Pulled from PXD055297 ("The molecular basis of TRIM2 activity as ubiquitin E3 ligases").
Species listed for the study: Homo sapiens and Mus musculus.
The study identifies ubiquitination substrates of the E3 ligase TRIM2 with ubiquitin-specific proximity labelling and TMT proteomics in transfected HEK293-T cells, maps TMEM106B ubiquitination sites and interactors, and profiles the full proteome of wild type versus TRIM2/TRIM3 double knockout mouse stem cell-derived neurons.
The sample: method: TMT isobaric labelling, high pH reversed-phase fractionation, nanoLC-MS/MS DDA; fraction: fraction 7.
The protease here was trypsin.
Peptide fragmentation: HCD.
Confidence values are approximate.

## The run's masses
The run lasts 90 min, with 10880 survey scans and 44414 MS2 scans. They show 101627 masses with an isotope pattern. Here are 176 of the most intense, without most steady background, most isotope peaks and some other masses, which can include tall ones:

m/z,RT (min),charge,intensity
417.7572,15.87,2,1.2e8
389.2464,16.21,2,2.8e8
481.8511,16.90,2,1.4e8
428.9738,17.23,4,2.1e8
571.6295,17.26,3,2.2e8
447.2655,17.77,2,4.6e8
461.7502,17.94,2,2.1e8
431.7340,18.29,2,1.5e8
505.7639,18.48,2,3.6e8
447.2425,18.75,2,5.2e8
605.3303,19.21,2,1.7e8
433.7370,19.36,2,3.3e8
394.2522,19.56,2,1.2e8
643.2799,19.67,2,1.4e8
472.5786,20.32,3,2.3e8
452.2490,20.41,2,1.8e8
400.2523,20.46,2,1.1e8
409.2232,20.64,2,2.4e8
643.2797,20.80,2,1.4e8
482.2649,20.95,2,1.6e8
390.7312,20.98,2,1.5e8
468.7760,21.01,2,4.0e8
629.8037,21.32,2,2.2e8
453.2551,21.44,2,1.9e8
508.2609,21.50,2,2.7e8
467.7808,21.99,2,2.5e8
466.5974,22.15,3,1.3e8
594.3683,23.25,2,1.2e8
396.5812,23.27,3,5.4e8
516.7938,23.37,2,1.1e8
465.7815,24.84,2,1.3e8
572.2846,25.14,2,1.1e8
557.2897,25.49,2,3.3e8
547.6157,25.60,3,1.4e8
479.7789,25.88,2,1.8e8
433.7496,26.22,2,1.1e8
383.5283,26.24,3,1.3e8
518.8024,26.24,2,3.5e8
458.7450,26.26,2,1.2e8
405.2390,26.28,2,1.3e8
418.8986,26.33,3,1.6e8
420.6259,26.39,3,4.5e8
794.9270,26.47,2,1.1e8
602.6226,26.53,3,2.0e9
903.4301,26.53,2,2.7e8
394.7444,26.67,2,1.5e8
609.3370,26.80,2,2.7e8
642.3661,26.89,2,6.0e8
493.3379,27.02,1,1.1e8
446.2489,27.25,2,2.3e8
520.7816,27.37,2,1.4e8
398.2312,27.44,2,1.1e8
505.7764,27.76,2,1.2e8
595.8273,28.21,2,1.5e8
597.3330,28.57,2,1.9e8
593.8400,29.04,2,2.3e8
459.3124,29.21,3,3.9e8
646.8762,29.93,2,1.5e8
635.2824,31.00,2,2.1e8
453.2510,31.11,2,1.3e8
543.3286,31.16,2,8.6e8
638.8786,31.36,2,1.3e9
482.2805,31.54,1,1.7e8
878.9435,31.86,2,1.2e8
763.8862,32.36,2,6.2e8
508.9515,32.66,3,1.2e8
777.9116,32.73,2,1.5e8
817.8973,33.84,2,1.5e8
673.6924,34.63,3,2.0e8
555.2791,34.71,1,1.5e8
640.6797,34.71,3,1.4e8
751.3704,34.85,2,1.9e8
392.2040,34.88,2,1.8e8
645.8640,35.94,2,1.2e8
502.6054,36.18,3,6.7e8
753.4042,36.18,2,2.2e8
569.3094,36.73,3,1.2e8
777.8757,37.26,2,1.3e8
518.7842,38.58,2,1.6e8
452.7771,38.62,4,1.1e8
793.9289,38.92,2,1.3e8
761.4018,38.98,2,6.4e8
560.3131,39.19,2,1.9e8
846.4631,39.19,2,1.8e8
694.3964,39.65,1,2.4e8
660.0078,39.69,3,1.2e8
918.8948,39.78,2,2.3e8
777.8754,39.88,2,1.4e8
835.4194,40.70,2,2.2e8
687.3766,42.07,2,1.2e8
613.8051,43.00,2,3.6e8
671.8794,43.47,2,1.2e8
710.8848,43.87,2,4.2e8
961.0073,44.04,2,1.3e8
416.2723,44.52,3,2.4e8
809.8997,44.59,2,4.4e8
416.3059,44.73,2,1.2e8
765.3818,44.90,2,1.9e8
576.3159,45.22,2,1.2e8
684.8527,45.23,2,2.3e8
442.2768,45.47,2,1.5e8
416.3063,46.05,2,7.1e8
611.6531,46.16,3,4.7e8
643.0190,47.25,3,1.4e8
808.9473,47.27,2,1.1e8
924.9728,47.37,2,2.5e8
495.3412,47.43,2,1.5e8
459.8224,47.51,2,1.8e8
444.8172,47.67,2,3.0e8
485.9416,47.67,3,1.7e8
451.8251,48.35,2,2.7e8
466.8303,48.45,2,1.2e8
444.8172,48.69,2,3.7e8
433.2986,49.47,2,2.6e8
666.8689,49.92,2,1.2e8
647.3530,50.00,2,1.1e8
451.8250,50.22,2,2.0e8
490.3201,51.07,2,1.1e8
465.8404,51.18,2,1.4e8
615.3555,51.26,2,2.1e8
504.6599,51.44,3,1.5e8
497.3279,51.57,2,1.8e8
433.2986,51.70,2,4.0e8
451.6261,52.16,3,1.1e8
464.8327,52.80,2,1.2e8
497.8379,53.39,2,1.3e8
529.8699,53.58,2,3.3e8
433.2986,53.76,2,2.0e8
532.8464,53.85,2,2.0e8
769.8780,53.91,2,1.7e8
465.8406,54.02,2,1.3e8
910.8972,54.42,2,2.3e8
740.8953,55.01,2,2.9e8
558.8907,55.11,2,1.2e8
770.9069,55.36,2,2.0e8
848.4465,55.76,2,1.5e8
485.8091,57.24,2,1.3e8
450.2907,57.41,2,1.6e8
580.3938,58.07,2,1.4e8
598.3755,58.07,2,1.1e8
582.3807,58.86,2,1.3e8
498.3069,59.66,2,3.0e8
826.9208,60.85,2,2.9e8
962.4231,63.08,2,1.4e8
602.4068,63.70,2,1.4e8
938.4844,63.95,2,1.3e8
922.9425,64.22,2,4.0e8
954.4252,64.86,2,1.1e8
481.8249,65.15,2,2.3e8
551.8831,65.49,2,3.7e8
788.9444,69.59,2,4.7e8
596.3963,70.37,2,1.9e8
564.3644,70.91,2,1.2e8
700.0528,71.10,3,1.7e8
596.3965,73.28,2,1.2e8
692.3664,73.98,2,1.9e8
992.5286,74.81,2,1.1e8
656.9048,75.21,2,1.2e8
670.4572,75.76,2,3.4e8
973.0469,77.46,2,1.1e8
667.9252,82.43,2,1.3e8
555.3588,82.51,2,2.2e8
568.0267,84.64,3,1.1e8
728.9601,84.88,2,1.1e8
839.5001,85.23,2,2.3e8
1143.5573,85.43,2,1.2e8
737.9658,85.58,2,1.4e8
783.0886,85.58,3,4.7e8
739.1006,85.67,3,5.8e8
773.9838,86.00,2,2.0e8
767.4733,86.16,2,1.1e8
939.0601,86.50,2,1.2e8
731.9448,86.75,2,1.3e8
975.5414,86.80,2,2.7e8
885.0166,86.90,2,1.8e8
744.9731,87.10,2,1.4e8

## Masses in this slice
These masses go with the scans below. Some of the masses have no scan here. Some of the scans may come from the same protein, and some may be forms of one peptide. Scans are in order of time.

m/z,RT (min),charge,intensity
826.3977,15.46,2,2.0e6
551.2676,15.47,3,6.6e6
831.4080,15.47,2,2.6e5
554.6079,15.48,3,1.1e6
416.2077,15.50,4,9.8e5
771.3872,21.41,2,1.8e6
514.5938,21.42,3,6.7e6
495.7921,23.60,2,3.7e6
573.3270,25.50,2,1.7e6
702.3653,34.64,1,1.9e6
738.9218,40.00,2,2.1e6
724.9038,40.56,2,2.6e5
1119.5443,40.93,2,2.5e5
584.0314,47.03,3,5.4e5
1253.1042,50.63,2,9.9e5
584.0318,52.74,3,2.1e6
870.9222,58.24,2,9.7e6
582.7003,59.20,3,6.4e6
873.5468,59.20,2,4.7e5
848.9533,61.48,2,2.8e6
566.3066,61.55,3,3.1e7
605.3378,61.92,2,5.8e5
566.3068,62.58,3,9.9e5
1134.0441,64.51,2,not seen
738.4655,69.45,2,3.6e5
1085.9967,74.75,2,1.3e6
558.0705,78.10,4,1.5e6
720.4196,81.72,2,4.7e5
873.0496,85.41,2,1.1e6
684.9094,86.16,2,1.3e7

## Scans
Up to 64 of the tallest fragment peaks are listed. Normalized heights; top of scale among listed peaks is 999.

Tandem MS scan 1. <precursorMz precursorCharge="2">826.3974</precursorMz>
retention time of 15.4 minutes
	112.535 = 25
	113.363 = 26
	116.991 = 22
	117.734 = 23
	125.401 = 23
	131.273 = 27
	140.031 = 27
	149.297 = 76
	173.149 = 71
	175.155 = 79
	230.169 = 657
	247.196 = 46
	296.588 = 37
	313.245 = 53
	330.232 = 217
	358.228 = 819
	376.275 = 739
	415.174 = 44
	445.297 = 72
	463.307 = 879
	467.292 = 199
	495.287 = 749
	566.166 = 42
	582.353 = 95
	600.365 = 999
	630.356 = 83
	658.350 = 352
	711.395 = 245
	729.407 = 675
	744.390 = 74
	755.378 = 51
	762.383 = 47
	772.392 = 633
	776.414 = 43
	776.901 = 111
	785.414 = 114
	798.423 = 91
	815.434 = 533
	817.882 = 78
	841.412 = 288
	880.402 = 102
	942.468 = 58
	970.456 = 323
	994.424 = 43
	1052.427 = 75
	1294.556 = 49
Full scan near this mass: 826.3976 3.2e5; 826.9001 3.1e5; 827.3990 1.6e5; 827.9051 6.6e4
Best match: [TMT6plex]-QHYNC[Trioxidation]EHSK[TMT6plex]
Chance of being right: 0.90
Interpreted peaks:
ion	m/z
y1 +K[TMT6plex]	376.275
y2 +S	463.307
y3 +H	600.365
y4 +E	729.407
y5 +C[Trioxidation]	880.402
y8 +HYN	1294.556
b1 +[TMT6plex]-Q	358.228
b2 +H	495.287
b3 +Y	658.350
b4 +N	772.392
b6 +C[Trioxidation]E	1052.427
y2-18	445.297
y3-18	582.353
y4-18	711.395
a1	330.232
a2	467.292
a3	630.356
parent-17^2	817.882
internal-HYN	415.174
internal-HYNC[Trioxidation]	566.166
intact tag	230.169

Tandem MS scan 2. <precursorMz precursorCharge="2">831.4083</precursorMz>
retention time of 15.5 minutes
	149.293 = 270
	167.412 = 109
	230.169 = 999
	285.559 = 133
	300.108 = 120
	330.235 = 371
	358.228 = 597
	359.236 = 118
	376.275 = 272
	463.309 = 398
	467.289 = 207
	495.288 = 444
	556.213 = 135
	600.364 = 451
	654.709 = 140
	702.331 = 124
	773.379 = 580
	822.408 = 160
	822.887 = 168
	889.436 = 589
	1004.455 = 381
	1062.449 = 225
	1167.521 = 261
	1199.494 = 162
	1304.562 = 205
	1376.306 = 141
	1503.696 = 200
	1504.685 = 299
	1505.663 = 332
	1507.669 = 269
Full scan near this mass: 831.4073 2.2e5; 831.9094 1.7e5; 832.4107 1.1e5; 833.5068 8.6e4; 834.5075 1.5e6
Against scan 1, this peptide measures about 10.02 Da heavier. Recurring here: scan 1's b1, b2, y1, y2 and y3. Shifted by that mass: that scan's b6 to 1062.449.
Best match: [TMT6plex]-QHYN[Deamidated]C[Carbamidomethyl]EHSK[TMT6plex]
Chance of being right: 0.99
Interpreted peaks:
ion	m/z
y1 +K[TMT6plex]	376.275
y2 +S	463.309
y3 +H	600.364
y5 +C[Carbamidomethyl]E	889.436
y6 +N[Deamidated]	1004.455
y7 +Y	1167.521
b1 +[TMT6plex]-Q	358.228
b2 +H	495.288
b4 +YN[Deamidated]	773.379
b6 +C[Carbamidomethyl]E	1062.449
b7 +H	1199.494
a1	330.235
a2	467.289
parent-18^2	822.408
parent-17^2	822.887
intact tag	230.169

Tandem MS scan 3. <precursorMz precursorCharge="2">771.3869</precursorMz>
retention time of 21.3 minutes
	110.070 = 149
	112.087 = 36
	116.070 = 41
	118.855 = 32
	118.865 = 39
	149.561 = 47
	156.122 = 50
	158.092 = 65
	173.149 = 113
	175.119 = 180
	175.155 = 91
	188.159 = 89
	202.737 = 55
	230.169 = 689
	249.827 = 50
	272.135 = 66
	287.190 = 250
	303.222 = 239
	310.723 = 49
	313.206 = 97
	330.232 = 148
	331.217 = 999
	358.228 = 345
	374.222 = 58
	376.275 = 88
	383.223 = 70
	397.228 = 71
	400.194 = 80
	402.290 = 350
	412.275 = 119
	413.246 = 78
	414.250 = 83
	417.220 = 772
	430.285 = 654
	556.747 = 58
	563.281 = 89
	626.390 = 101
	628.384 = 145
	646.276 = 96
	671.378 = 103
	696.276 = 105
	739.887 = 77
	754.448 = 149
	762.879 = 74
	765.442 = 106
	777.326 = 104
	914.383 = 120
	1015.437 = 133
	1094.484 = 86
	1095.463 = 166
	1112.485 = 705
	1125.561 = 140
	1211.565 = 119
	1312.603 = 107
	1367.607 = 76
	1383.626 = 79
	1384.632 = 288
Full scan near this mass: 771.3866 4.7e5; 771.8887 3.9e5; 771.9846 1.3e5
Best match: [TMT6plex]-TVPTHMNDQNR
Chance of being right: 0.99
Interpreted peaks:
ion	m/z
y1 +R	175.119
y3 +QN	417.220
y6 +MND	777.326
y7 +H	914.383
y8 +T	1015.437
y9 +P	1112.485
y9^2	556.747
y10 +V	1211.565
b1 +[TMT6plex]-T	331.217
b2 +V	430.285
b4 +PT	628.384
b5 +H	765.442
b5^2	383.223
b8 +MND	1125.561
b8^2	563.281
y1-17	158.092
y2-17	272.135
y3-17	400.194
y9-18	1094.484
y9-17	1095.463
b2-18	412.275
b5-18^2	374.222
a1	303.222
a2	402.290
parent-17^2	762.879
internal-PTHMND	696.276
immonium H	110.070
immonium R-17	112.087
intact tag	230.169

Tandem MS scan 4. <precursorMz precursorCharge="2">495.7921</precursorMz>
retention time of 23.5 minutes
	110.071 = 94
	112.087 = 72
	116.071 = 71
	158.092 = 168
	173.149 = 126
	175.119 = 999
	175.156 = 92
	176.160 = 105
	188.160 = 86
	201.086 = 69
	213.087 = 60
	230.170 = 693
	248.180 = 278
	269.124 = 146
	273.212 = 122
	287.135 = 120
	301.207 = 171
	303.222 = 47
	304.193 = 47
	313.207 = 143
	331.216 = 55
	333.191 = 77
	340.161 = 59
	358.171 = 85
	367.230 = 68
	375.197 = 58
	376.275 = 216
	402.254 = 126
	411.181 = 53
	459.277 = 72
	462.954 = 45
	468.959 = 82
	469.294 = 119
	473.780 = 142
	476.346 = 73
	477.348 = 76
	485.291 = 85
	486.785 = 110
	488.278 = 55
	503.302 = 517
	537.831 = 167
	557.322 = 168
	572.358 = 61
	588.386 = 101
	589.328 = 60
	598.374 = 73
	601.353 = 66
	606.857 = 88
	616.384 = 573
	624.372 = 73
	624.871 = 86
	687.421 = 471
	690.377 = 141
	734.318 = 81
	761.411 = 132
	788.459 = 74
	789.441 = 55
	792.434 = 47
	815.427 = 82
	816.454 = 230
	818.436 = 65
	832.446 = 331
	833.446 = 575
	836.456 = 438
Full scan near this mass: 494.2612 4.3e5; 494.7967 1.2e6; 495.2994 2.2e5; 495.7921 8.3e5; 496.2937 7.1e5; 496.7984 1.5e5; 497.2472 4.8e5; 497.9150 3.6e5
Best match: [TMT6plex]-ATTLAER
Chance of being right: 0.99
Interpreted peaks:
ion	m/z
y1 +R	175.119
y3 +AE	375.197
y4 +L	488.278
y5 +T	589.328
y6 +T	690.377
b1 +[TMT6plex]-A	301.207
b2 +T	402.254
b3 +T	503.302
b4 +L	616.384
b5 +A	687.421
b6 +E	816.454
y1-17	158.092
y2-17	287.135
y3-17	358.171
b3-18	485.291
b4-18	598.374
a1	273.212
a4	588.386
parent-18^2	486.785
internal-AE	201.086
immonium R-17	112.087
intact tag	230.170

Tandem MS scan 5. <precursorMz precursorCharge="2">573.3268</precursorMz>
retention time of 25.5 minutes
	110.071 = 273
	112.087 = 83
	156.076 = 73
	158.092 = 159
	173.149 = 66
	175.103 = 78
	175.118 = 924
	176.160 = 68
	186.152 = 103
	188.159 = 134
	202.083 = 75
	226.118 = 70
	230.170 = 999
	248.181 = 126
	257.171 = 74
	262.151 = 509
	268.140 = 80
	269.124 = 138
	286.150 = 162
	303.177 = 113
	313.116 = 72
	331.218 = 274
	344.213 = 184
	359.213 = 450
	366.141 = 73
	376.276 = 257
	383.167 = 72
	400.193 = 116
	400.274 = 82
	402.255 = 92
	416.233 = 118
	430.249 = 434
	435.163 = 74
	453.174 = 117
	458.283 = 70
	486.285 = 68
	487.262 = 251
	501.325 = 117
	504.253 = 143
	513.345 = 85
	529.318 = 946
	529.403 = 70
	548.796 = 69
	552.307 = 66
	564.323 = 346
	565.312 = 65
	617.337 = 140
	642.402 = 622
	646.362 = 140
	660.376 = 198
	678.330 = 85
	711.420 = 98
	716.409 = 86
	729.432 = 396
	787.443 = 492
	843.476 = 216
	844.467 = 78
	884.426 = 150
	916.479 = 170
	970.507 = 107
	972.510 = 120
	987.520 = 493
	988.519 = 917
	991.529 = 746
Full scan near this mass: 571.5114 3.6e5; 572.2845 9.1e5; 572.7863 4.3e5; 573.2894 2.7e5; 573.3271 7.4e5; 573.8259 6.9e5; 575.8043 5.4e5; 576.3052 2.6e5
Best match: [TMT6plex]-EAVLSNQR
Chance of being right: 0.99
Interpreted peaks:
ion	m/z
y1 +R	175.118
y2 +Q	303.177
y4 +SN	504.253
y5 +L	617.337
y6 +V	716.409
y7 +A	787.443
b1 +[TMT6plex]-E	359.213
b2 +A	430.249
b3 +V	529.318
b4 +L	642.402
b5 +S	729.432
b6 +N	843.476
y1-17	158.092
y2-17	286.150
y3-17	400.193
b5-18	711.420
a1	331.218
a2	402.255
a3	501.325
parent-18^2	564.323
internal-SN	202.083
immonium R-17	112.087
intact tag	230.170

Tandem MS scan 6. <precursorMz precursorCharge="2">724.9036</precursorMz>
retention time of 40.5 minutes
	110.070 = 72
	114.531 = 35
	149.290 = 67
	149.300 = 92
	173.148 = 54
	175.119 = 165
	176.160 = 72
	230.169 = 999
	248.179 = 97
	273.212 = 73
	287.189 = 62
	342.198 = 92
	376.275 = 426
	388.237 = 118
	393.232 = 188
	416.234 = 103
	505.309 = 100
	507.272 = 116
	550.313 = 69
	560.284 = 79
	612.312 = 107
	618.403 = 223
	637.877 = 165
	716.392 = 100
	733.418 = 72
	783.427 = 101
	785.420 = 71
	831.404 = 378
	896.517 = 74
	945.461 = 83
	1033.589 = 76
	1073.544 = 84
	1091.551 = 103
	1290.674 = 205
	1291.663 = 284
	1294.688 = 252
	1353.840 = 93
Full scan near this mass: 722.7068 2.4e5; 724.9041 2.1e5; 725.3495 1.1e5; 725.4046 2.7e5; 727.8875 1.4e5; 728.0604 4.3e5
Best match: [TMT6plex]-GEGSGVDLEK[TMT6plex]
Chance of being right: 0.90
Interpreted peaks:
ion	m/z
y1 +K[TMT6plex]	376.275
y2 +E	505.309
y3 +L	618.403
y4 +D	733.418
y8	1033.589
b1 +[TMT6plex]-G	287.189
b2 +E	416.234
b4 +GS	560.284
b7 +GVD	831.404
b9 +LE	1073.544
a2	388.237
parent-17^2	716.392
intact tag	230.169

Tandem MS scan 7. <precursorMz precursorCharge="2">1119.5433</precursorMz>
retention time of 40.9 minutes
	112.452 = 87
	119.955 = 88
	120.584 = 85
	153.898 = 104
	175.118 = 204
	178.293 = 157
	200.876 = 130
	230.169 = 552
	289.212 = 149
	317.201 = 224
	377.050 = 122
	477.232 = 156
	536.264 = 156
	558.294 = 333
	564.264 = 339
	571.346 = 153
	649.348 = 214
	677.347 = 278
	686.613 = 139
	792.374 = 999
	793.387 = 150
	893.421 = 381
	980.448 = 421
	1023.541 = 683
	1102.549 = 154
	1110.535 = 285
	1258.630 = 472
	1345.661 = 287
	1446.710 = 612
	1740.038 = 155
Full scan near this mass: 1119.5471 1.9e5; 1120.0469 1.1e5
Best match: [TMT6plex]-SC[Carbamidomethyl]SIDTSPGTSSLASPASQR
Chance of being right: 0.90
Interpreted peaks:
ion	m/z
y1 +R	175.118
y5	558.294
y13	1258.630
y14 +S	1345.661
y15 +T	1446.710
b1 +[TMT6plex]-S	317.201
b2 +C[Carbamidomethyl]	477.232
b3 +S	564.264
b4 +I	677.347
b5 +D	792.374
b6 +T	893.421
b7 +S	980.448
a3	536.264
a4	649.348
parent-18^2	1110.535
intact tag	230.169

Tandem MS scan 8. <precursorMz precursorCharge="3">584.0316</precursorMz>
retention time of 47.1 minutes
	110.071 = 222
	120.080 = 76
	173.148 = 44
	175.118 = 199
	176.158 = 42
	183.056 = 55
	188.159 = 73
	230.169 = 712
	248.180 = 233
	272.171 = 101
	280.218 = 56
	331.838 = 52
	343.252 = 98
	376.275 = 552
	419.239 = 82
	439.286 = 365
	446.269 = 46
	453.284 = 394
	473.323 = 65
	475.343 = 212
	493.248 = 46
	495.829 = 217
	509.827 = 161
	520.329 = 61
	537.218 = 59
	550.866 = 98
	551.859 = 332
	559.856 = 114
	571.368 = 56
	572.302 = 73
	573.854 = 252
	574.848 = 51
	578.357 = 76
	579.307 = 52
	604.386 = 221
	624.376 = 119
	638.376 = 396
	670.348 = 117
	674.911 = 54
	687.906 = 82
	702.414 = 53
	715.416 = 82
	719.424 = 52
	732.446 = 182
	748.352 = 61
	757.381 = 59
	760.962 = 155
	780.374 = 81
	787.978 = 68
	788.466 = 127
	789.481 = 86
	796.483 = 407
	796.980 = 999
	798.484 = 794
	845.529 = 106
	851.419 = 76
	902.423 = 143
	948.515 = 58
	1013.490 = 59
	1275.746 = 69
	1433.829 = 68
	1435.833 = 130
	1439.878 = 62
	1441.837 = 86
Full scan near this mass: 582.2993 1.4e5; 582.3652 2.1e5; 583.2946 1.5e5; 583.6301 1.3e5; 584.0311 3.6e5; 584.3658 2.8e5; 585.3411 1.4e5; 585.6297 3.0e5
Best match: [TMT6plex]-K[TMT6plex]QW[Trp->Kynurenin]LQEVK[TMT6plex]
Chance of being right: 0.90
Interpreted peaks:
ion	m/z
y1 +K[TMT6plex]	376.275
y2 +V	475.343
y3 +E	604.386
y4 +Q	732.446
y5 +L	845.529
b3^2 +[TMT6plex]-K[TMT6plex]QW[Trp->Kynurenin]	453.284
b4^2 +L	509.827
b5^2 +Q	573.854
b6 +E	1275.746
b6^2	638.376
b7^2 +V	687.906
y4-17	715.416
parent-17^3	578.357
intact tag	230.169

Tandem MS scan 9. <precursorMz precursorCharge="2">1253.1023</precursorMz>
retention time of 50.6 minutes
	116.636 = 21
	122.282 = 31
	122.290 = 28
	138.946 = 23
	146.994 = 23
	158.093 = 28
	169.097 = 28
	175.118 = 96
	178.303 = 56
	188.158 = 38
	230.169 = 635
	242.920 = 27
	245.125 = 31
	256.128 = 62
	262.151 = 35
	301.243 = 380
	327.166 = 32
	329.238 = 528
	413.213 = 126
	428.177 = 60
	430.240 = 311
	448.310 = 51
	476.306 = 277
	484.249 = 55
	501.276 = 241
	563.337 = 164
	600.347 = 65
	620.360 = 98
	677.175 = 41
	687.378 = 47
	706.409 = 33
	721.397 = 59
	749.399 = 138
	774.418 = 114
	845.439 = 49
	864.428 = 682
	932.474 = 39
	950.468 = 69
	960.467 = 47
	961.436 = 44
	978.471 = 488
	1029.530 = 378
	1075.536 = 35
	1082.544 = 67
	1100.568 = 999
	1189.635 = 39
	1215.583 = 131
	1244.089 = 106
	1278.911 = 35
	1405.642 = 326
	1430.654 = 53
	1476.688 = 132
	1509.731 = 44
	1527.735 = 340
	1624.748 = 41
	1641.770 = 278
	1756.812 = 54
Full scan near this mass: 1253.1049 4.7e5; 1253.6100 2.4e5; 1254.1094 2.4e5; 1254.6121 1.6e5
Best match: [TMT6plex]-VFSGEDNPSQDAPSASSVAPASR
Chance of being right: 0.99
Interpreted peaks:
ion	m/z
y1 +R	175.118
y2 +S	262.151
y4 +PA	430.240
y5 +A	501.276
y6 +V	600.347
y7 +S	687.378
y8 +S	774.418
y9 +A	845.439
y10 +S	932.474
y11 +P	1029.530
y12 +A	1100.568
y13 +D	1215.583
y16 +PSQ	1527.735
y17 +N	1641.770
y18 +D	1756.812
b1 +[TMT6plex]-V	329.238
b2 +F	476.306
b3 +S	563.337
b4 +G	620.360
b5 +E	749.399
b6 +D	864.428
b7 +N	978.471
b8 +P	1075.536
b11 +SQD	1405.642
b12 +A	1476.688
y1-17	158.093
y2-17	245.125
y4-17	413.213
y5-17	484.249
y12-18	1082.544
y16-18	1509.731
y17-17	1624.748
b7-18	960.467
b7-17	961.436
a1	301.243
a2	448.310
parent-18^2	1244.089
internal-AP	169.097
internal-APS	256.128
internal-APSA	327.166
internal-PSQD	428.177
intact tag	230.169

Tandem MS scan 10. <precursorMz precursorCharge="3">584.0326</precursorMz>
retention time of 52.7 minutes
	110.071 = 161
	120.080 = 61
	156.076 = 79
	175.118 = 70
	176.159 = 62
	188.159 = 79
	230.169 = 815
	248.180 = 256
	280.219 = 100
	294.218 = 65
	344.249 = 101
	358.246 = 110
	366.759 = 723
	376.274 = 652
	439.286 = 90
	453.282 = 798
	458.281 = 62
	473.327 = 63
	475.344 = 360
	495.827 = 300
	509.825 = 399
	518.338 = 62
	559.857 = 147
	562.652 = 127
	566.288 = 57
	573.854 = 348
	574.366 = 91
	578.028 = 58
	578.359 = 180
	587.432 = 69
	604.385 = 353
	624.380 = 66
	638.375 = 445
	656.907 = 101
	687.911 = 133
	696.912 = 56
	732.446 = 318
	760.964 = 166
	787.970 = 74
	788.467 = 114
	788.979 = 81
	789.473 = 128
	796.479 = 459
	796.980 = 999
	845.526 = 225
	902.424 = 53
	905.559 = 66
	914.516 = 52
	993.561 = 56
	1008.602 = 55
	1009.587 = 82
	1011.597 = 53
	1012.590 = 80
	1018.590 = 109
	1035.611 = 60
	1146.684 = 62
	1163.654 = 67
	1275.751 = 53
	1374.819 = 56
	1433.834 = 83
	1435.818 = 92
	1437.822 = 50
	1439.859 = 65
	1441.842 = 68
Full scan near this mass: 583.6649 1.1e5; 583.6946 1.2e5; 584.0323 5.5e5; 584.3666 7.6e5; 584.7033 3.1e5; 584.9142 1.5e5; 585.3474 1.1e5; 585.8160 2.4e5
The same precursor as scan 8, but 6 min later. Recurring here: that scan's b6, b6^2, b7^2, y1, y2, y3, y4 and y5.
Best match: [TMT6plex]-K[TMT6plex]QW[Trp->Kynurenin]LQEVK[TMT6plex]
Chance of being right: 0.90
Interpreted peaks:
ion	m/z
y1 +K[TMT6plex]	376.274
y2 +V	475.344
y3 +E	604.385
y4 +Q	732.446
y5 +L	845.526
y6 +W[Trp->Kynurenin]	1035.611
y7 +Q	1163.654
b1 +[TMT6plex]-K[TMT6plex]	587.432
b1^2	294.218
b2^2 +Q	358.246
b3 +W[Trp->Kynurenin]	905.559
b3^2	453.282
b4^2 +L	509.825
b5^2 +Q	573.854
b6 +E	1275.751
b6^2	638.375
b7 +V	1374.819
b7^2	687.911
parent-18^3	578.028
parent-17^3	578.359
intact tag	230.169

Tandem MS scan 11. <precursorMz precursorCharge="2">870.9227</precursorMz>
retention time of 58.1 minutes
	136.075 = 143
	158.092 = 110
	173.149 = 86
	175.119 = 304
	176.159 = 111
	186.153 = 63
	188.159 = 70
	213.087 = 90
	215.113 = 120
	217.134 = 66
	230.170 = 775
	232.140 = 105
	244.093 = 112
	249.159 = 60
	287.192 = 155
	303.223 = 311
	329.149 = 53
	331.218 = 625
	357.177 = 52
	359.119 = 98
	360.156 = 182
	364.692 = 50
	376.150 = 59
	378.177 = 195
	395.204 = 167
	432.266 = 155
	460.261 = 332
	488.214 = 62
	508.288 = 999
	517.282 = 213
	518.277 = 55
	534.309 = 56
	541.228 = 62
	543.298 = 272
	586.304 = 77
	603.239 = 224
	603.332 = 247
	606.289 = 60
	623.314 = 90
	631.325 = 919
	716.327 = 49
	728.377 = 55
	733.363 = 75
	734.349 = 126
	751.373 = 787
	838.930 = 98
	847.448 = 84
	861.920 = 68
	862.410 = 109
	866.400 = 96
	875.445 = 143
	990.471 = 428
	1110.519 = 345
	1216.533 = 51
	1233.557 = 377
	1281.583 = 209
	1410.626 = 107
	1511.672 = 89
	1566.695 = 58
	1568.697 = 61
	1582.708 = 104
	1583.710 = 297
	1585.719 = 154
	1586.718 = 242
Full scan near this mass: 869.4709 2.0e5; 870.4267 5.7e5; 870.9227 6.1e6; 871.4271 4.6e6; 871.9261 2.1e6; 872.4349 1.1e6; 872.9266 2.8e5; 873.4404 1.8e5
Best match: [TMT6plex]-TEGNPFDQDIYGR
Chance of being right: 0.99
Interpreted peaks:
ion	m/z
y1 +R	175.119
y2 +G	232.140
y3 +Y	395.204
y4 +I	508.288
y5 +D	623.314
y6 +Q	751.373
y7 +D	866.400
y9 +PF	1110.519
y11 +GN	1281.583
y12 +E	1410.626
b1 +[TMT6plex]-T	331.218
b2 +E	460.261
b3 +G	517.282
b4 +N	631.325
b5 +P	728.377
b6 +F	875.445
b7 +D	990.471
b9 +QD	1233.557
y1-17	158.092
y2-17	215.113
y3-17	378.177
y5-17	606.289
y6-18	733.363
y6-17	734.349
b9-17	1216.533
a1	303.223
a2	432.266
a4	603.332
a6	847.448
parent-18^2	861.920
parent-17^2	862.410
internal-DQ	244.093
internal-QDI	357.177
internal-DQD	359.119
internal-PFD	360.156
internal-PFDQ	488.214
internal-PFDQD	603.239
internal-PFDQDI	716.327
immonium Y	136.075
intact tag	230.170

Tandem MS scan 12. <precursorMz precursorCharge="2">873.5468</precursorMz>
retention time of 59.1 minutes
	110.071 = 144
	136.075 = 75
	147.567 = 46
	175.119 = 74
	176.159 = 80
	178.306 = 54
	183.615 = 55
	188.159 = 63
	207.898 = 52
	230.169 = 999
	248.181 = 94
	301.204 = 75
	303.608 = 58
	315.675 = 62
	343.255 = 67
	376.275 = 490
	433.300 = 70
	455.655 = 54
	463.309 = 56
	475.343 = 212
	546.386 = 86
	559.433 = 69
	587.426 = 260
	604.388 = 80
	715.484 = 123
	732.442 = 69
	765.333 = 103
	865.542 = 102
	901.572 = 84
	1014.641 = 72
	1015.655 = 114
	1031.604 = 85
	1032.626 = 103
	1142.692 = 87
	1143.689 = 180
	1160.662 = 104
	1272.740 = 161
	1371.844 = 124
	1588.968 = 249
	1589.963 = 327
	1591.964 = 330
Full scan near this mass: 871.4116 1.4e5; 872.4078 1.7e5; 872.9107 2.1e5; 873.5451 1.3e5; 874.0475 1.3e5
Relative to scan 8, the neutral mass is about 3.99 Da lighter. Recurring here: that scan's y1, y2, y3 and y4.
Best match: [TMT6plex]-K[TMT6plex]QWLQEVK[TMT6plex]
Chance of being right: 0.99
Interpreted peaks:
ion	m/z
y1 +K[TMT6plex]	376.275
y2 +V	475.343
y3 +E	604.388
y4 +Q	732.442
y6 +WL	1031.604
b1 +[TMT6plex]-K[TMT6plex]	587.426
b2 +Q	715.484
b3 +W	901.572
b4 +L	1014.641
b5 +Q	1142.692
a1	559.433
intact tag	230.169

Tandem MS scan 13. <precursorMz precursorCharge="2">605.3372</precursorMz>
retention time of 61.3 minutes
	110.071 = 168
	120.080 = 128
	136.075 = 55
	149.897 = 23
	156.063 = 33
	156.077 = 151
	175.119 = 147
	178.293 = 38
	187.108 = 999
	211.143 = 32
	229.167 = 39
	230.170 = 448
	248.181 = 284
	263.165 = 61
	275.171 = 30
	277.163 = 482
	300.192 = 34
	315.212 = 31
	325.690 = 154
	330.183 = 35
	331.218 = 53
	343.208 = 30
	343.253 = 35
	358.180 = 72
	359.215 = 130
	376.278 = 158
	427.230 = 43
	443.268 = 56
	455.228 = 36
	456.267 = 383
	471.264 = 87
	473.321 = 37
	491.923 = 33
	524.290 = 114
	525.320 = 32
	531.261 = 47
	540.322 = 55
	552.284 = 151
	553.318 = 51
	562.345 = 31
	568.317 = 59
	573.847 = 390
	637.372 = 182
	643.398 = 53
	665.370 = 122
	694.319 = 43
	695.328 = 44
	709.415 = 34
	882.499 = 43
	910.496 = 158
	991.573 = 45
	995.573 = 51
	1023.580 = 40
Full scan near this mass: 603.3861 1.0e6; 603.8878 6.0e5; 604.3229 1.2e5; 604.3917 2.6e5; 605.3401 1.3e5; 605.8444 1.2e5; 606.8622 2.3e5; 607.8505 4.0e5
Best match: [TMT6plex]-EPPPPYLPA
Chance of being right: 0.95
Interpreted peaks:
ion	m/z
y2 +PA	187.108
y3 +L	300.192
b1 +[TMT6plex]-E	359.215
b2 +P	456.267
b3 +P	553.318
b6 +PPY	910.496
b7 +L	1023.580
a1	331.218
a3	525.320
a6	882.499
a7	995.573
internal-PPY	358.180
internal-PPPY	455.228
internal-PPYL	471.264
internal-PPPPY	552.284
internal-PPPYL	568.317
internal-PPPPYL	665.370
immonium Y	136.075
intact tag	230.170

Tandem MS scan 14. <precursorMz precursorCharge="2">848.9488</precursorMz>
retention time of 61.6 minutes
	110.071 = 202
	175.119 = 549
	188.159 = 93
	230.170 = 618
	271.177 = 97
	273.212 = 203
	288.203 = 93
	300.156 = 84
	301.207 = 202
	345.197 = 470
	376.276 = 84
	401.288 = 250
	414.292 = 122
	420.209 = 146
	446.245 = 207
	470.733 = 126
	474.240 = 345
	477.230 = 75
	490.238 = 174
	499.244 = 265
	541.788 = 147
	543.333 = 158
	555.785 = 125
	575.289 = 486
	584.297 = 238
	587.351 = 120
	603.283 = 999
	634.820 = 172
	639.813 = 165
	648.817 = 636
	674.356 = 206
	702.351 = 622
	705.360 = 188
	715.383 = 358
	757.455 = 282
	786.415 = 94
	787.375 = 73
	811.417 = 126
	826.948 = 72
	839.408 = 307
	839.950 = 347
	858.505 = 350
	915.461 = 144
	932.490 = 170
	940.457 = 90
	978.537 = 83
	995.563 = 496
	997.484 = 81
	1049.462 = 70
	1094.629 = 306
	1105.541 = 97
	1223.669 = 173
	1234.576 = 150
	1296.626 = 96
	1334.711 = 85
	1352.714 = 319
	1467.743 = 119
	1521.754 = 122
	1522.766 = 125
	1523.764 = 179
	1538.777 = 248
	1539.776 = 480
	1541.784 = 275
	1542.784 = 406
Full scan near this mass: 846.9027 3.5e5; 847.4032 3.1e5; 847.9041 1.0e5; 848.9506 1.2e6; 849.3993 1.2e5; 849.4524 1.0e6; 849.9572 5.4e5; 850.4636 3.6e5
Best match: [TMT6plex]-DEEVHTGLGELLR
Chance of being right: 0.90
Interpreted peaks:
ion	m/z
y1 +R	175.119
y2 +L	288.203
y3 +L	401.288
y5 +GE	587.351
y7 +GL	757.455
y8 +T	858.505
y9 +H	995.563
y10 +V	1094.629
y11 +E	1223.669
y12 +E	1352.714
b1 +[TMT6plex]-D	345.197
b2 +E	474.240
b3 +E	603.283
b4 +V	702.351
b5 +H	839.408
b6 +T	940.457
b6^2	470.733
b7 +G	997.484
b7^2	499.244
b8^2 +L	555.785
b9^2 +G	584.297
b10 +E	1296.626
b10^2	648.817
b11^2 +L	705.360
y2-17	271.177
y9-17	978.537
y12-18	1334.711
b7-18^2	490.238
b10-18^2	639.813
a2	446.245
a3	575.289
a4	674.356
a5	811.417
parent-18^2	839.950
internal-LGE	300.156
immonium H	110.071
intact tag	230.170

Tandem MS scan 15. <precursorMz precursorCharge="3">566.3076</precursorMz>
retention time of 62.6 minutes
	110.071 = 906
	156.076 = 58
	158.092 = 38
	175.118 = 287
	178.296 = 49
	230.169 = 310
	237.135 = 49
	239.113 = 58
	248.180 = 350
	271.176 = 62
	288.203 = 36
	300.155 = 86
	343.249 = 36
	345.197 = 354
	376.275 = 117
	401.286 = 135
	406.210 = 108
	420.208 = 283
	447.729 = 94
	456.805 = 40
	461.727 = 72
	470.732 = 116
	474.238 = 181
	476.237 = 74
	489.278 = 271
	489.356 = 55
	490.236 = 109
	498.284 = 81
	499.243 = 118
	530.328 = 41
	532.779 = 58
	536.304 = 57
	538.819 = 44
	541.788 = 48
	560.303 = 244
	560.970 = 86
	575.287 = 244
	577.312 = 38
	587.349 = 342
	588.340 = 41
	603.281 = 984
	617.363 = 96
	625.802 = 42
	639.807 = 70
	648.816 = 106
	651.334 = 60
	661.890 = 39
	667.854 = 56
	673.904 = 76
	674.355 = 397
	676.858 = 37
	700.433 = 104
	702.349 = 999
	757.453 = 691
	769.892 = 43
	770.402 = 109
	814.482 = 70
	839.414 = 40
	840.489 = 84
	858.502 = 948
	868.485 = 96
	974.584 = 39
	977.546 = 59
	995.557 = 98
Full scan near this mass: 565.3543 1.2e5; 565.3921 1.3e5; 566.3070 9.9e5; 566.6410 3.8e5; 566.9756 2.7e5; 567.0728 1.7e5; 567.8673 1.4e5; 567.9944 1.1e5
The same neutral mass as scan 14, in a different charge state. Recurring here: scan 14's b10^2, y1, y2, y3, y5, y7, y8 and y9.
Best match: [TMT6plex]-DEEVHTGLGELLR
Chance of being right: 0.99
Interpreted peaks:
ion	m/z
y1 +R	175.118
y2 +L	288.203
y3 +L	401.286
y4 +E	530.328
y5 +G	587.349
y6 +L	700.433
y7 +G	757.453
y8 +T	858.502
y9 +H	995.557
y9^2	498.284
y12^2 +EEV	676.858
b1 +[TMT6plex]-D	345.197
b2 +E	474.238
b3 +E	603.281
b4 +V	702.349
b5 +H	839.414
b5^2	420.208
b6^2 +T	470.732
b7^2 +G	499.243
b10^2 +LGE	648.816
y1-17	158.092
y2-17	271.176
y8-18	840.489
y9-18	977.546
y9-18^2	489.278
y12-18^2	667.854
b6-18^2	461.727
b7-18^2	490.236
b10-18^2	639.807
a3	575.287
a4	674.355
parent-18^3	560.303
internal-VH	237.135
internal-HT	239.113
internal-LGE	300.155
immonium H	110.071
intact tag	230.169

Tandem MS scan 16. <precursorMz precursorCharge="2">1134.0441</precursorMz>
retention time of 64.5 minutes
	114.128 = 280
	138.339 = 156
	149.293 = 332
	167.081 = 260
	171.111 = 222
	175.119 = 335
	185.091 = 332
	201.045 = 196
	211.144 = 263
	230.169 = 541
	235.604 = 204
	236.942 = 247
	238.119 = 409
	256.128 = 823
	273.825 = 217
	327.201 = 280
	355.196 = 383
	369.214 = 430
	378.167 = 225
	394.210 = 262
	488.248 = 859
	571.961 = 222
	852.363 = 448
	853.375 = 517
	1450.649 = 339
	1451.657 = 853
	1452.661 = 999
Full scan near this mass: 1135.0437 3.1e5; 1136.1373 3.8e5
Best match: no reliable match

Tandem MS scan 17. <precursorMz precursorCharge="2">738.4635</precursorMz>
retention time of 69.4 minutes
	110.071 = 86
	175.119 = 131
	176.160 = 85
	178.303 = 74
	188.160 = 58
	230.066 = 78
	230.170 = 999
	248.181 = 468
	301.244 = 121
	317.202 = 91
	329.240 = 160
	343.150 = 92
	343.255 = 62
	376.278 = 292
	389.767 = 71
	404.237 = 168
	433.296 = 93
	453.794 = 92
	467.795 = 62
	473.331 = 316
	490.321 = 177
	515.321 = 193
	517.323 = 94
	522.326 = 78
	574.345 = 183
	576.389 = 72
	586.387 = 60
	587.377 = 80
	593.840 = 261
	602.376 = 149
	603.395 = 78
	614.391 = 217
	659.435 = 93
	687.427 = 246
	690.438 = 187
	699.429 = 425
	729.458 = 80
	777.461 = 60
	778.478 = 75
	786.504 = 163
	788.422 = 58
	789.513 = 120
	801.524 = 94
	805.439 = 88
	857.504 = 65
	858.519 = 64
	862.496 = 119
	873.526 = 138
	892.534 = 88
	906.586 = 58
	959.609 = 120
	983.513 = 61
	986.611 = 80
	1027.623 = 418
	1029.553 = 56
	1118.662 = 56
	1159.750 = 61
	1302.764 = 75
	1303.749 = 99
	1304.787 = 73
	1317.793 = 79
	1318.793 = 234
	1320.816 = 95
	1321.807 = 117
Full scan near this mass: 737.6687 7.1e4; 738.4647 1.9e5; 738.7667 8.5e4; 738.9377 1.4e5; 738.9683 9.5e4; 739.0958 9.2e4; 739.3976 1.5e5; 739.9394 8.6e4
Best match: [TMT6plex]-SSLGLVSLGGK[TMT6plex]
Chance of being right: 0.99
Interpreted peaks:
ion	m/z
y1 +K[TMT6plex]	376.278
y2 +G	433.296
y3 +G	490.321
y4 +L	603.395
y5 +S	690.438
y6 +V	789.513
y8 +GL	959.609
y10 +SL	1159.750
b1 +[TMT6plex]-S	317.202
b2 +S	404.237
b3 +L	517.323
b4 +G	574.345
b5 +L	687.427
b6 +V	786.504
b7 +S	873.526
b8 +L	986.611
y4-17	586.387
a5	659.435
parent-18^2	729.458
intact tag	230.170

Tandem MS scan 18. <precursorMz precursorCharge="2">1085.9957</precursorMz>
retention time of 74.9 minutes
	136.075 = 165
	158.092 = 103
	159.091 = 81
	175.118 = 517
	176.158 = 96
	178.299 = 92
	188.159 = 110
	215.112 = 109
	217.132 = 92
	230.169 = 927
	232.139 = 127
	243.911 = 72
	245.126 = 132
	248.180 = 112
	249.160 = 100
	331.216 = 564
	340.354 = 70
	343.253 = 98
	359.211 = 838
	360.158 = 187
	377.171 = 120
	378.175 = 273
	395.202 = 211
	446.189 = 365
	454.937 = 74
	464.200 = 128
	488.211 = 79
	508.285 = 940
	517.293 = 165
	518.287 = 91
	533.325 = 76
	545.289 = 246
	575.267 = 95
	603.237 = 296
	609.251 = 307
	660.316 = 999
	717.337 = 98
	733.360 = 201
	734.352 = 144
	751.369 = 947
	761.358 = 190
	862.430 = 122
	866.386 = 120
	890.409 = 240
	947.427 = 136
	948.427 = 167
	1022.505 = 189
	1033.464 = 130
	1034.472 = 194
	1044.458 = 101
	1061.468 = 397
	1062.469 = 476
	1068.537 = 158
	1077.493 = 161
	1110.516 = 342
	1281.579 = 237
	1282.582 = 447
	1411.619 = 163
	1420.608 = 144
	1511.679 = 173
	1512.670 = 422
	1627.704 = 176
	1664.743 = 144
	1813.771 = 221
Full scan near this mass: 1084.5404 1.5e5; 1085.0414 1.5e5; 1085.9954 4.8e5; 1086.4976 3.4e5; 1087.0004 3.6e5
Compared with scan 11, the neutral mass is about 430.15 Da heavier. Shared peaks include scan 11's y1, y2, y3, y4, y6, y9 and y11. Shifted by that mass: that scan's b1 to 761.358 (b4 here), b2 to 890.409 (b5 here), b3 to 947.427 (b6 here), b4 to 1061.468 (b7 here), b7 to 1420.608 (b10 here).
Best match: [TMT6plex]-EWDTEGNPFDQDIYGR
Chance of being right: 0.99
Interpreted peaks:
ion	m/z
y1 +R	175.118
y2 +G	232.139
y3 +Y	395.202
y4 +I	508.285
y6 +QD	751.369
y9 +PFD	1110.516
y11 +GN	1281.579
y13 +TE	1511.679
b1 +[TMT6plex]-E	359.211
b2 +W	545.289
b3 +D	660.316
b4 +T	761.358
b5 +E	890.409
b6 +G	947.427
b7 +N	1061.468
b10 +PFD	1420.608
y1-17	158.092
y2-17	215.112
y3-17	378.175
y6-18	733.360
a1	331.216
a2	517.293
internal-PF-28	217.132
internal-PF	245.126
internal-PFDQ	488.211
internal-PFDQD	603.237
immonium Y	136.075
immonium W	159.091
intact tag	230.169
b7+i	1062.469

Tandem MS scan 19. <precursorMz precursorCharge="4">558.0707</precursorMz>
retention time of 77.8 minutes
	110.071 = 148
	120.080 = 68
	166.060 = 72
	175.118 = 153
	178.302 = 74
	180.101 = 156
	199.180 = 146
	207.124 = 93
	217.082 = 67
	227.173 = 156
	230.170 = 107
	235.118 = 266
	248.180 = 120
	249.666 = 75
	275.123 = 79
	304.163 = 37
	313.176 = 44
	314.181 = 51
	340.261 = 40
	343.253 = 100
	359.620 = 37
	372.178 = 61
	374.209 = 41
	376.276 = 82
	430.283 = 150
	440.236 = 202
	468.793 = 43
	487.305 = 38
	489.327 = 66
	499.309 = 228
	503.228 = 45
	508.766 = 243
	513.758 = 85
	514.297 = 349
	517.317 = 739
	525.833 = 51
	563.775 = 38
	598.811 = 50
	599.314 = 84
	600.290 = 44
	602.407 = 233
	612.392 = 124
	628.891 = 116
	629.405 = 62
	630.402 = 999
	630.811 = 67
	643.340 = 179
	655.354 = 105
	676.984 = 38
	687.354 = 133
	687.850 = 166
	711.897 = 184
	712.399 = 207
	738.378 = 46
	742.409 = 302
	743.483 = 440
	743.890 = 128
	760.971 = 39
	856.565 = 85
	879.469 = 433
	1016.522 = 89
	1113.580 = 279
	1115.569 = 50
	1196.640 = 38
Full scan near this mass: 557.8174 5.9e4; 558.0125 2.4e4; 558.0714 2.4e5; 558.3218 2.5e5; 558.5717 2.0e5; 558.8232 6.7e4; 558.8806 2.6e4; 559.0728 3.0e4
Best match: [TMT6plex]-LSSLIILM[Oxidation]PHHVEPLER
Chance of being right: 0.99
Interpreted peaks:
ion	m/z
y1 +R	175.118
y2 +E	304.163
y4 +PL	514.297
y5 +E	643.340
y6 +V	742.409
y7 +H	879.469
y7^2	440.236
y8 +H	1016.522
y8^2	508.766
y9 +P	1113.580
y10^2 +M[Oxidation]	630.811
y11^2 +L	687.354
y12^2 +I	743.890
b1 +[TMT6plex]-L	343.253
b2 +S	430.283
b3 +S	517.317
b4 +L	630.402
b5 +I	743.483
b6 +I	856.565
y10-64^2	598.811
y11-64^2	655.354
y12-64^2	711.897
b3-18	499.309
b4-18	612.392
a3	489.327
a4	602.407
internal-LI-28	199.180
internal-PH-28	207.124
internal-LI	227.173
internal-PH	235.118
internal-HH	275.123
internal-LII	340.261
internal-PHH	372.178
internal-ILM[Oxidation]	374.209
internal-PHHVE	600.290
immonium H	110.071
intact tag	230.170
y11^2+i	687.850
y12-64^2+i	712.399

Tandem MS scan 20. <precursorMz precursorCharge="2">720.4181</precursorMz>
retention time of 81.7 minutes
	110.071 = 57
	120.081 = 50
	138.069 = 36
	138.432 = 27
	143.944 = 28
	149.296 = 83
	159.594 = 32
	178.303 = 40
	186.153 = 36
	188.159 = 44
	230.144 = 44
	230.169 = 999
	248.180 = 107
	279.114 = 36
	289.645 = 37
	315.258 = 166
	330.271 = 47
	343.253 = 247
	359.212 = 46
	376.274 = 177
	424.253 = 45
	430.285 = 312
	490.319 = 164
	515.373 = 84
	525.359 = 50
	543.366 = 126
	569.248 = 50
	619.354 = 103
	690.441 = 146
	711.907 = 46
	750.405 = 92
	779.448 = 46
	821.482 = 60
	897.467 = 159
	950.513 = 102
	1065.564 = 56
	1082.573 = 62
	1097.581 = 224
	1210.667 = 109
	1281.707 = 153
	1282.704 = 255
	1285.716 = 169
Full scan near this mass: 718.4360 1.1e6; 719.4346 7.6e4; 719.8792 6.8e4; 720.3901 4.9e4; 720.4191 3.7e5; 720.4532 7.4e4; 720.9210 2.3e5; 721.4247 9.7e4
Best match: [TMT6plex]-LSIFMENK[TMT6plex]
Chance of being right: 0.99
Interpreted peaks:
ion	m/z
y1 +K[TMT6plex]	376.274
y2 +N	490.319
y3 +E	619.354
y4 +M	750.405
y5 +F	897.467
y7 +SI	1097.581
b1 +[TMT6plex]-L	343.253
b2 +S	430.285
b3 +I	543.366
b4 +F	690.441
b5 +M	821.482
b6 +E	950.513
b3-18	525.359
a1	315.258
a3	515.373
parent-17^2	711.907
internal-FM	279.114
immonium F	120.081
intact tag	230.169

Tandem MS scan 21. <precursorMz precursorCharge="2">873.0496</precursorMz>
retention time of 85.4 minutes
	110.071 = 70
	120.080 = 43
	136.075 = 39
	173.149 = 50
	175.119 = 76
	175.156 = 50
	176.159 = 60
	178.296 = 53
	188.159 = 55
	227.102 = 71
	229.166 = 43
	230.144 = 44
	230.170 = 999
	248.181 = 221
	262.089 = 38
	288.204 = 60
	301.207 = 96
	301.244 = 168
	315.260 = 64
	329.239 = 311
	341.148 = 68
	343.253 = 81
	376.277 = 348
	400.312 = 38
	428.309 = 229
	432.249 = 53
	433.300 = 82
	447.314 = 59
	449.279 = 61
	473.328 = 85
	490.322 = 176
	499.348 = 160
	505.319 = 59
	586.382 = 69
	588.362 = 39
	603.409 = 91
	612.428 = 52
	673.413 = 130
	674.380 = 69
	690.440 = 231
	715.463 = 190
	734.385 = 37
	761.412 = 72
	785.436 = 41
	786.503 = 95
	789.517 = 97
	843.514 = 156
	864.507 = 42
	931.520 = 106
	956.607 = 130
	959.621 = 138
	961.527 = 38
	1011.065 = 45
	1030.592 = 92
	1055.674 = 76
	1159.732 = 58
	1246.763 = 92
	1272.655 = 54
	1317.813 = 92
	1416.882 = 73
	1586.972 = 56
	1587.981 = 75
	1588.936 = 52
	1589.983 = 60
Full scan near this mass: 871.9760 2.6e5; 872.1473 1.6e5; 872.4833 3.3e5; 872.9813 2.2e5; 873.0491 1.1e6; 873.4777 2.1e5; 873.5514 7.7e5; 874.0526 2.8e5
Compared with scan 17, the neutral mass is about 269.17 Da heavier. Shared peaks include scan 17's y1, y2, y3, y4, y5, y6, y8 and y10. Shifted by that mass: that scan's b1 to 586.382 (b4 here), b2 to 673.413 (b5 here), b3 to 786.503 (b6 here), b4 to 843.514 (b7 here), b5 to 956.607 (b8 here).
Best match: [TMT6plex]-VVASSLGLVSLGGK[TMT6plex]
Chance of being right: 0.99
Interpreted peaks:
ion	m/z
y1 +K[TMT6plex]	376.277
y2 +G	433.300
y3 +G	490.322
y4 +L	603.409
y5 +S	690.440
y6 +V	789.517
y8 +GL	959.621
y10 +SL	1159.732
y11 +S	1246.763
y12 +A	1317.813
y13 +V	1416.882
b1 +[TMT6plex]-V	329.239
b2 +V	428.309
b3 +A	499.348
b4 +S	586.382
b5 +S	673.413
b6 +L	786.503
b7 +G	843.514
b8 +L	956.607
b9 +V	1055.674
a1	301.244
a2	400.312
intact tag	230.170

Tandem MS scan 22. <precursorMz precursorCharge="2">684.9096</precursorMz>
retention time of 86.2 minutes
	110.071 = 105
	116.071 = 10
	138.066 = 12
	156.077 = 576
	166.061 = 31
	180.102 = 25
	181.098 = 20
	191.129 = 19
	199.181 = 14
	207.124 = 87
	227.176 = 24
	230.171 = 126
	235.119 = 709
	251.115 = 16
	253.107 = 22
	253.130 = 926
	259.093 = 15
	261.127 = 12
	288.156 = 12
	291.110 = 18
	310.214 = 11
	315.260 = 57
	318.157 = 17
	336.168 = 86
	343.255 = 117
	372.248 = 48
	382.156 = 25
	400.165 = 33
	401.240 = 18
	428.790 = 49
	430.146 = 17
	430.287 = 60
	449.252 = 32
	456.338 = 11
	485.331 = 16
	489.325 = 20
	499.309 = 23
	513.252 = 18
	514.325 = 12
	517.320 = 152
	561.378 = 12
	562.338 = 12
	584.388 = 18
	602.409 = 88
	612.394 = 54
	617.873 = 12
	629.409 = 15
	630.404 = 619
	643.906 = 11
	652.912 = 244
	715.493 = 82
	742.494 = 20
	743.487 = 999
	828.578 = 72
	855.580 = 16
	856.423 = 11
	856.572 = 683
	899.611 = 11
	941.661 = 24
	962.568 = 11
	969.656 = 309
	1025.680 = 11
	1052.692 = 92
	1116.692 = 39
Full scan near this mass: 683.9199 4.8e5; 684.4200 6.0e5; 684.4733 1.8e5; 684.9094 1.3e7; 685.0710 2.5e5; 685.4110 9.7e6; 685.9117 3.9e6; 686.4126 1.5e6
Relative to scan 19, the neutral mass is about 860.45 Da lighter. The peaks in common include that scan's b1, b2, b3, b4, b5 and b6. Moved by the same mass: that scan's y8 to 156.077 (y1 here), y9 to 253.130 (y2 here).
Best match: [TMT6plex]-LSSLIILM[Oxidation]PH
Chance of being right: 0.99
Interpreted peaks:
ion	m/z
y1 +H	156.077
y2 +P	253.130
y3 +M[Oxidation]	400.165
y4 +L	513.252
b1 +[TMT6plex]-L	343.255
b2 +S	430.287
b3 +S	517.320
b4 +L	630.404
b5 +I	743.487
b6 +I	856.572
b7 +L	969.656
b8 +M[Oxidation]	1116.692
y1-18	138.066
y2-18	235.119
y3-64	336.168
y3-18	382.156
y4-64	449.252
y5-64	562.338
y9-64	962.568
b3-18	499.309
b4-18	612.394
b8-64	1052.692
a1	315.260
a3	489.325
a4	602.409
a5	715.493
a6	828.578
a7	941.661
parent-64^2	652.912
internal-LI-28	199.181
internal-LI	227.176
internal-LM[Oxidation]	261.127
internal-SSL	288.156
internal-SSLI	401.240
immonium H	110.071
intact tag	230.171

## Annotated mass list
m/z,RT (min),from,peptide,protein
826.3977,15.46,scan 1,[TMT6plex]-QHYNC[Trioxidation]EHSK[TMT6plex],Serpinh1
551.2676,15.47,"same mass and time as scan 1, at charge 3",[TMT6plex]-QHYNC[Trioxidation]EHSK[TMT6plex],Serpinh1
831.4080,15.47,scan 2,[TMT6plex]-QHYN[Deamidated]C[Carbamidomethyl]EHSK[TMT6plex],Serpinh1
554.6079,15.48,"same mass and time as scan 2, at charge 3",[TMT6plex]-QHYN[Deamidated]C[Carbamidomethyl]EHSK[TMT6plex],Serpinh1
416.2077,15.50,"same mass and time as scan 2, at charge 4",[TMT6plex]-QHYN[Deamidated]C[Carbamidomethyl]EHSK[TMT6plex],Serpinh1
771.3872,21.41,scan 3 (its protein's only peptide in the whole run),[TMT6plex]-TVPTHMNDQNR,Alg9 (rests on one peptide)
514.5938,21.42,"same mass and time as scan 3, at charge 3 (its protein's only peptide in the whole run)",[TMT6plex]-TVPTHMNDQNR,Alg9 (rests on one peptide)
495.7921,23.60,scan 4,[TMT6plex]-ATTLAER,Serpinh1
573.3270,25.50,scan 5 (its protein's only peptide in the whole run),[TMT6plex]-EAVLSNQR,Hoxb9 (rests on one peptide)
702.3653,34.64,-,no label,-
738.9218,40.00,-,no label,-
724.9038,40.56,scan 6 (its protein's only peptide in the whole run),[TMT6plex]-GEGSGVDLEK[TMT6plex],Usp36 (rests on one peptide)
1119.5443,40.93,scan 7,[TMT6plex]-SC[Carbamidomethyl]SIDTSPGTSSLASPASQR,Limk1
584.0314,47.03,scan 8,[TMT6plex]-K[TMT6plex]QW[Trp->Kynurenin]LQEVK[TMT6plex],Got2
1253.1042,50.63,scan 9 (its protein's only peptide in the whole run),[TMT6plex]-VFSGEDNPSQDAPSASSVAPASR,Slc29a3 (rests on one peptide)
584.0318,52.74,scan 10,[TMT6plex]-K[TMT6plex]QW[Trp->Kynurenin]LQEVK[TMT6plex],Got2
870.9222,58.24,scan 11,[TMT6plex]-TEGNPFDQDIYGR,Serpinh1
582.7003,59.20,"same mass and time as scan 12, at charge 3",[TMT6plex]-K[TMT6plex]QWLQEVK[TMT6plex],Got2
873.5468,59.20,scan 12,[TMT6plex]-K[TMT6plex]QWLQEVK[TMT6plex],Got2
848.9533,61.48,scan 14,[TMT6plex]-DEEVHTGLGELLR,Serpinh1
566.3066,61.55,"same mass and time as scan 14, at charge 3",[TMT6plex]-DEEVHTGLGELLR,Serpinh1
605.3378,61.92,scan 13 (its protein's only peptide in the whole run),[TMT6plex]-EPPPPYLPA,Laptm4a (rests on one peptide)
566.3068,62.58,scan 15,[TMT6plex]-DEEVHTGLGELLR,Serpinh1
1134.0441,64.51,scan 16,no label,-
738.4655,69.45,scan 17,[TMT6plex]-SSLGLVSLGGK[TMT6plex],Serpinh1
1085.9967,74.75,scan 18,[TMT6plex]-EWDTEGNPFDQDIYGR,Serpinh1
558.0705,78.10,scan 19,[TMT6plex]-LSSLIILM[Oxidation]PHHVEPLER,Serpinh1
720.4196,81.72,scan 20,[TMT6plex]-LSIFMENK[TMT6plex],Kifap3
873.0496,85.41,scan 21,[TMT6plex]-VVASSLGLVSLGGK[TMT6plex],Serpinh1
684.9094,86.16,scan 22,[TMT6plex]-LSSLIILM[Oxidation]PH,Serpinh1

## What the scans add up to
- Scans 1, 2, 4, 11, 14, 15, 17, 18, 19, 21 and 22: 9 peptides of Serpin H1 (Serpinh1, P19324). These scans cover residues 39-45, 72-85, 103-115, 151-159, 263-279 and 357-372 of its 417 residues.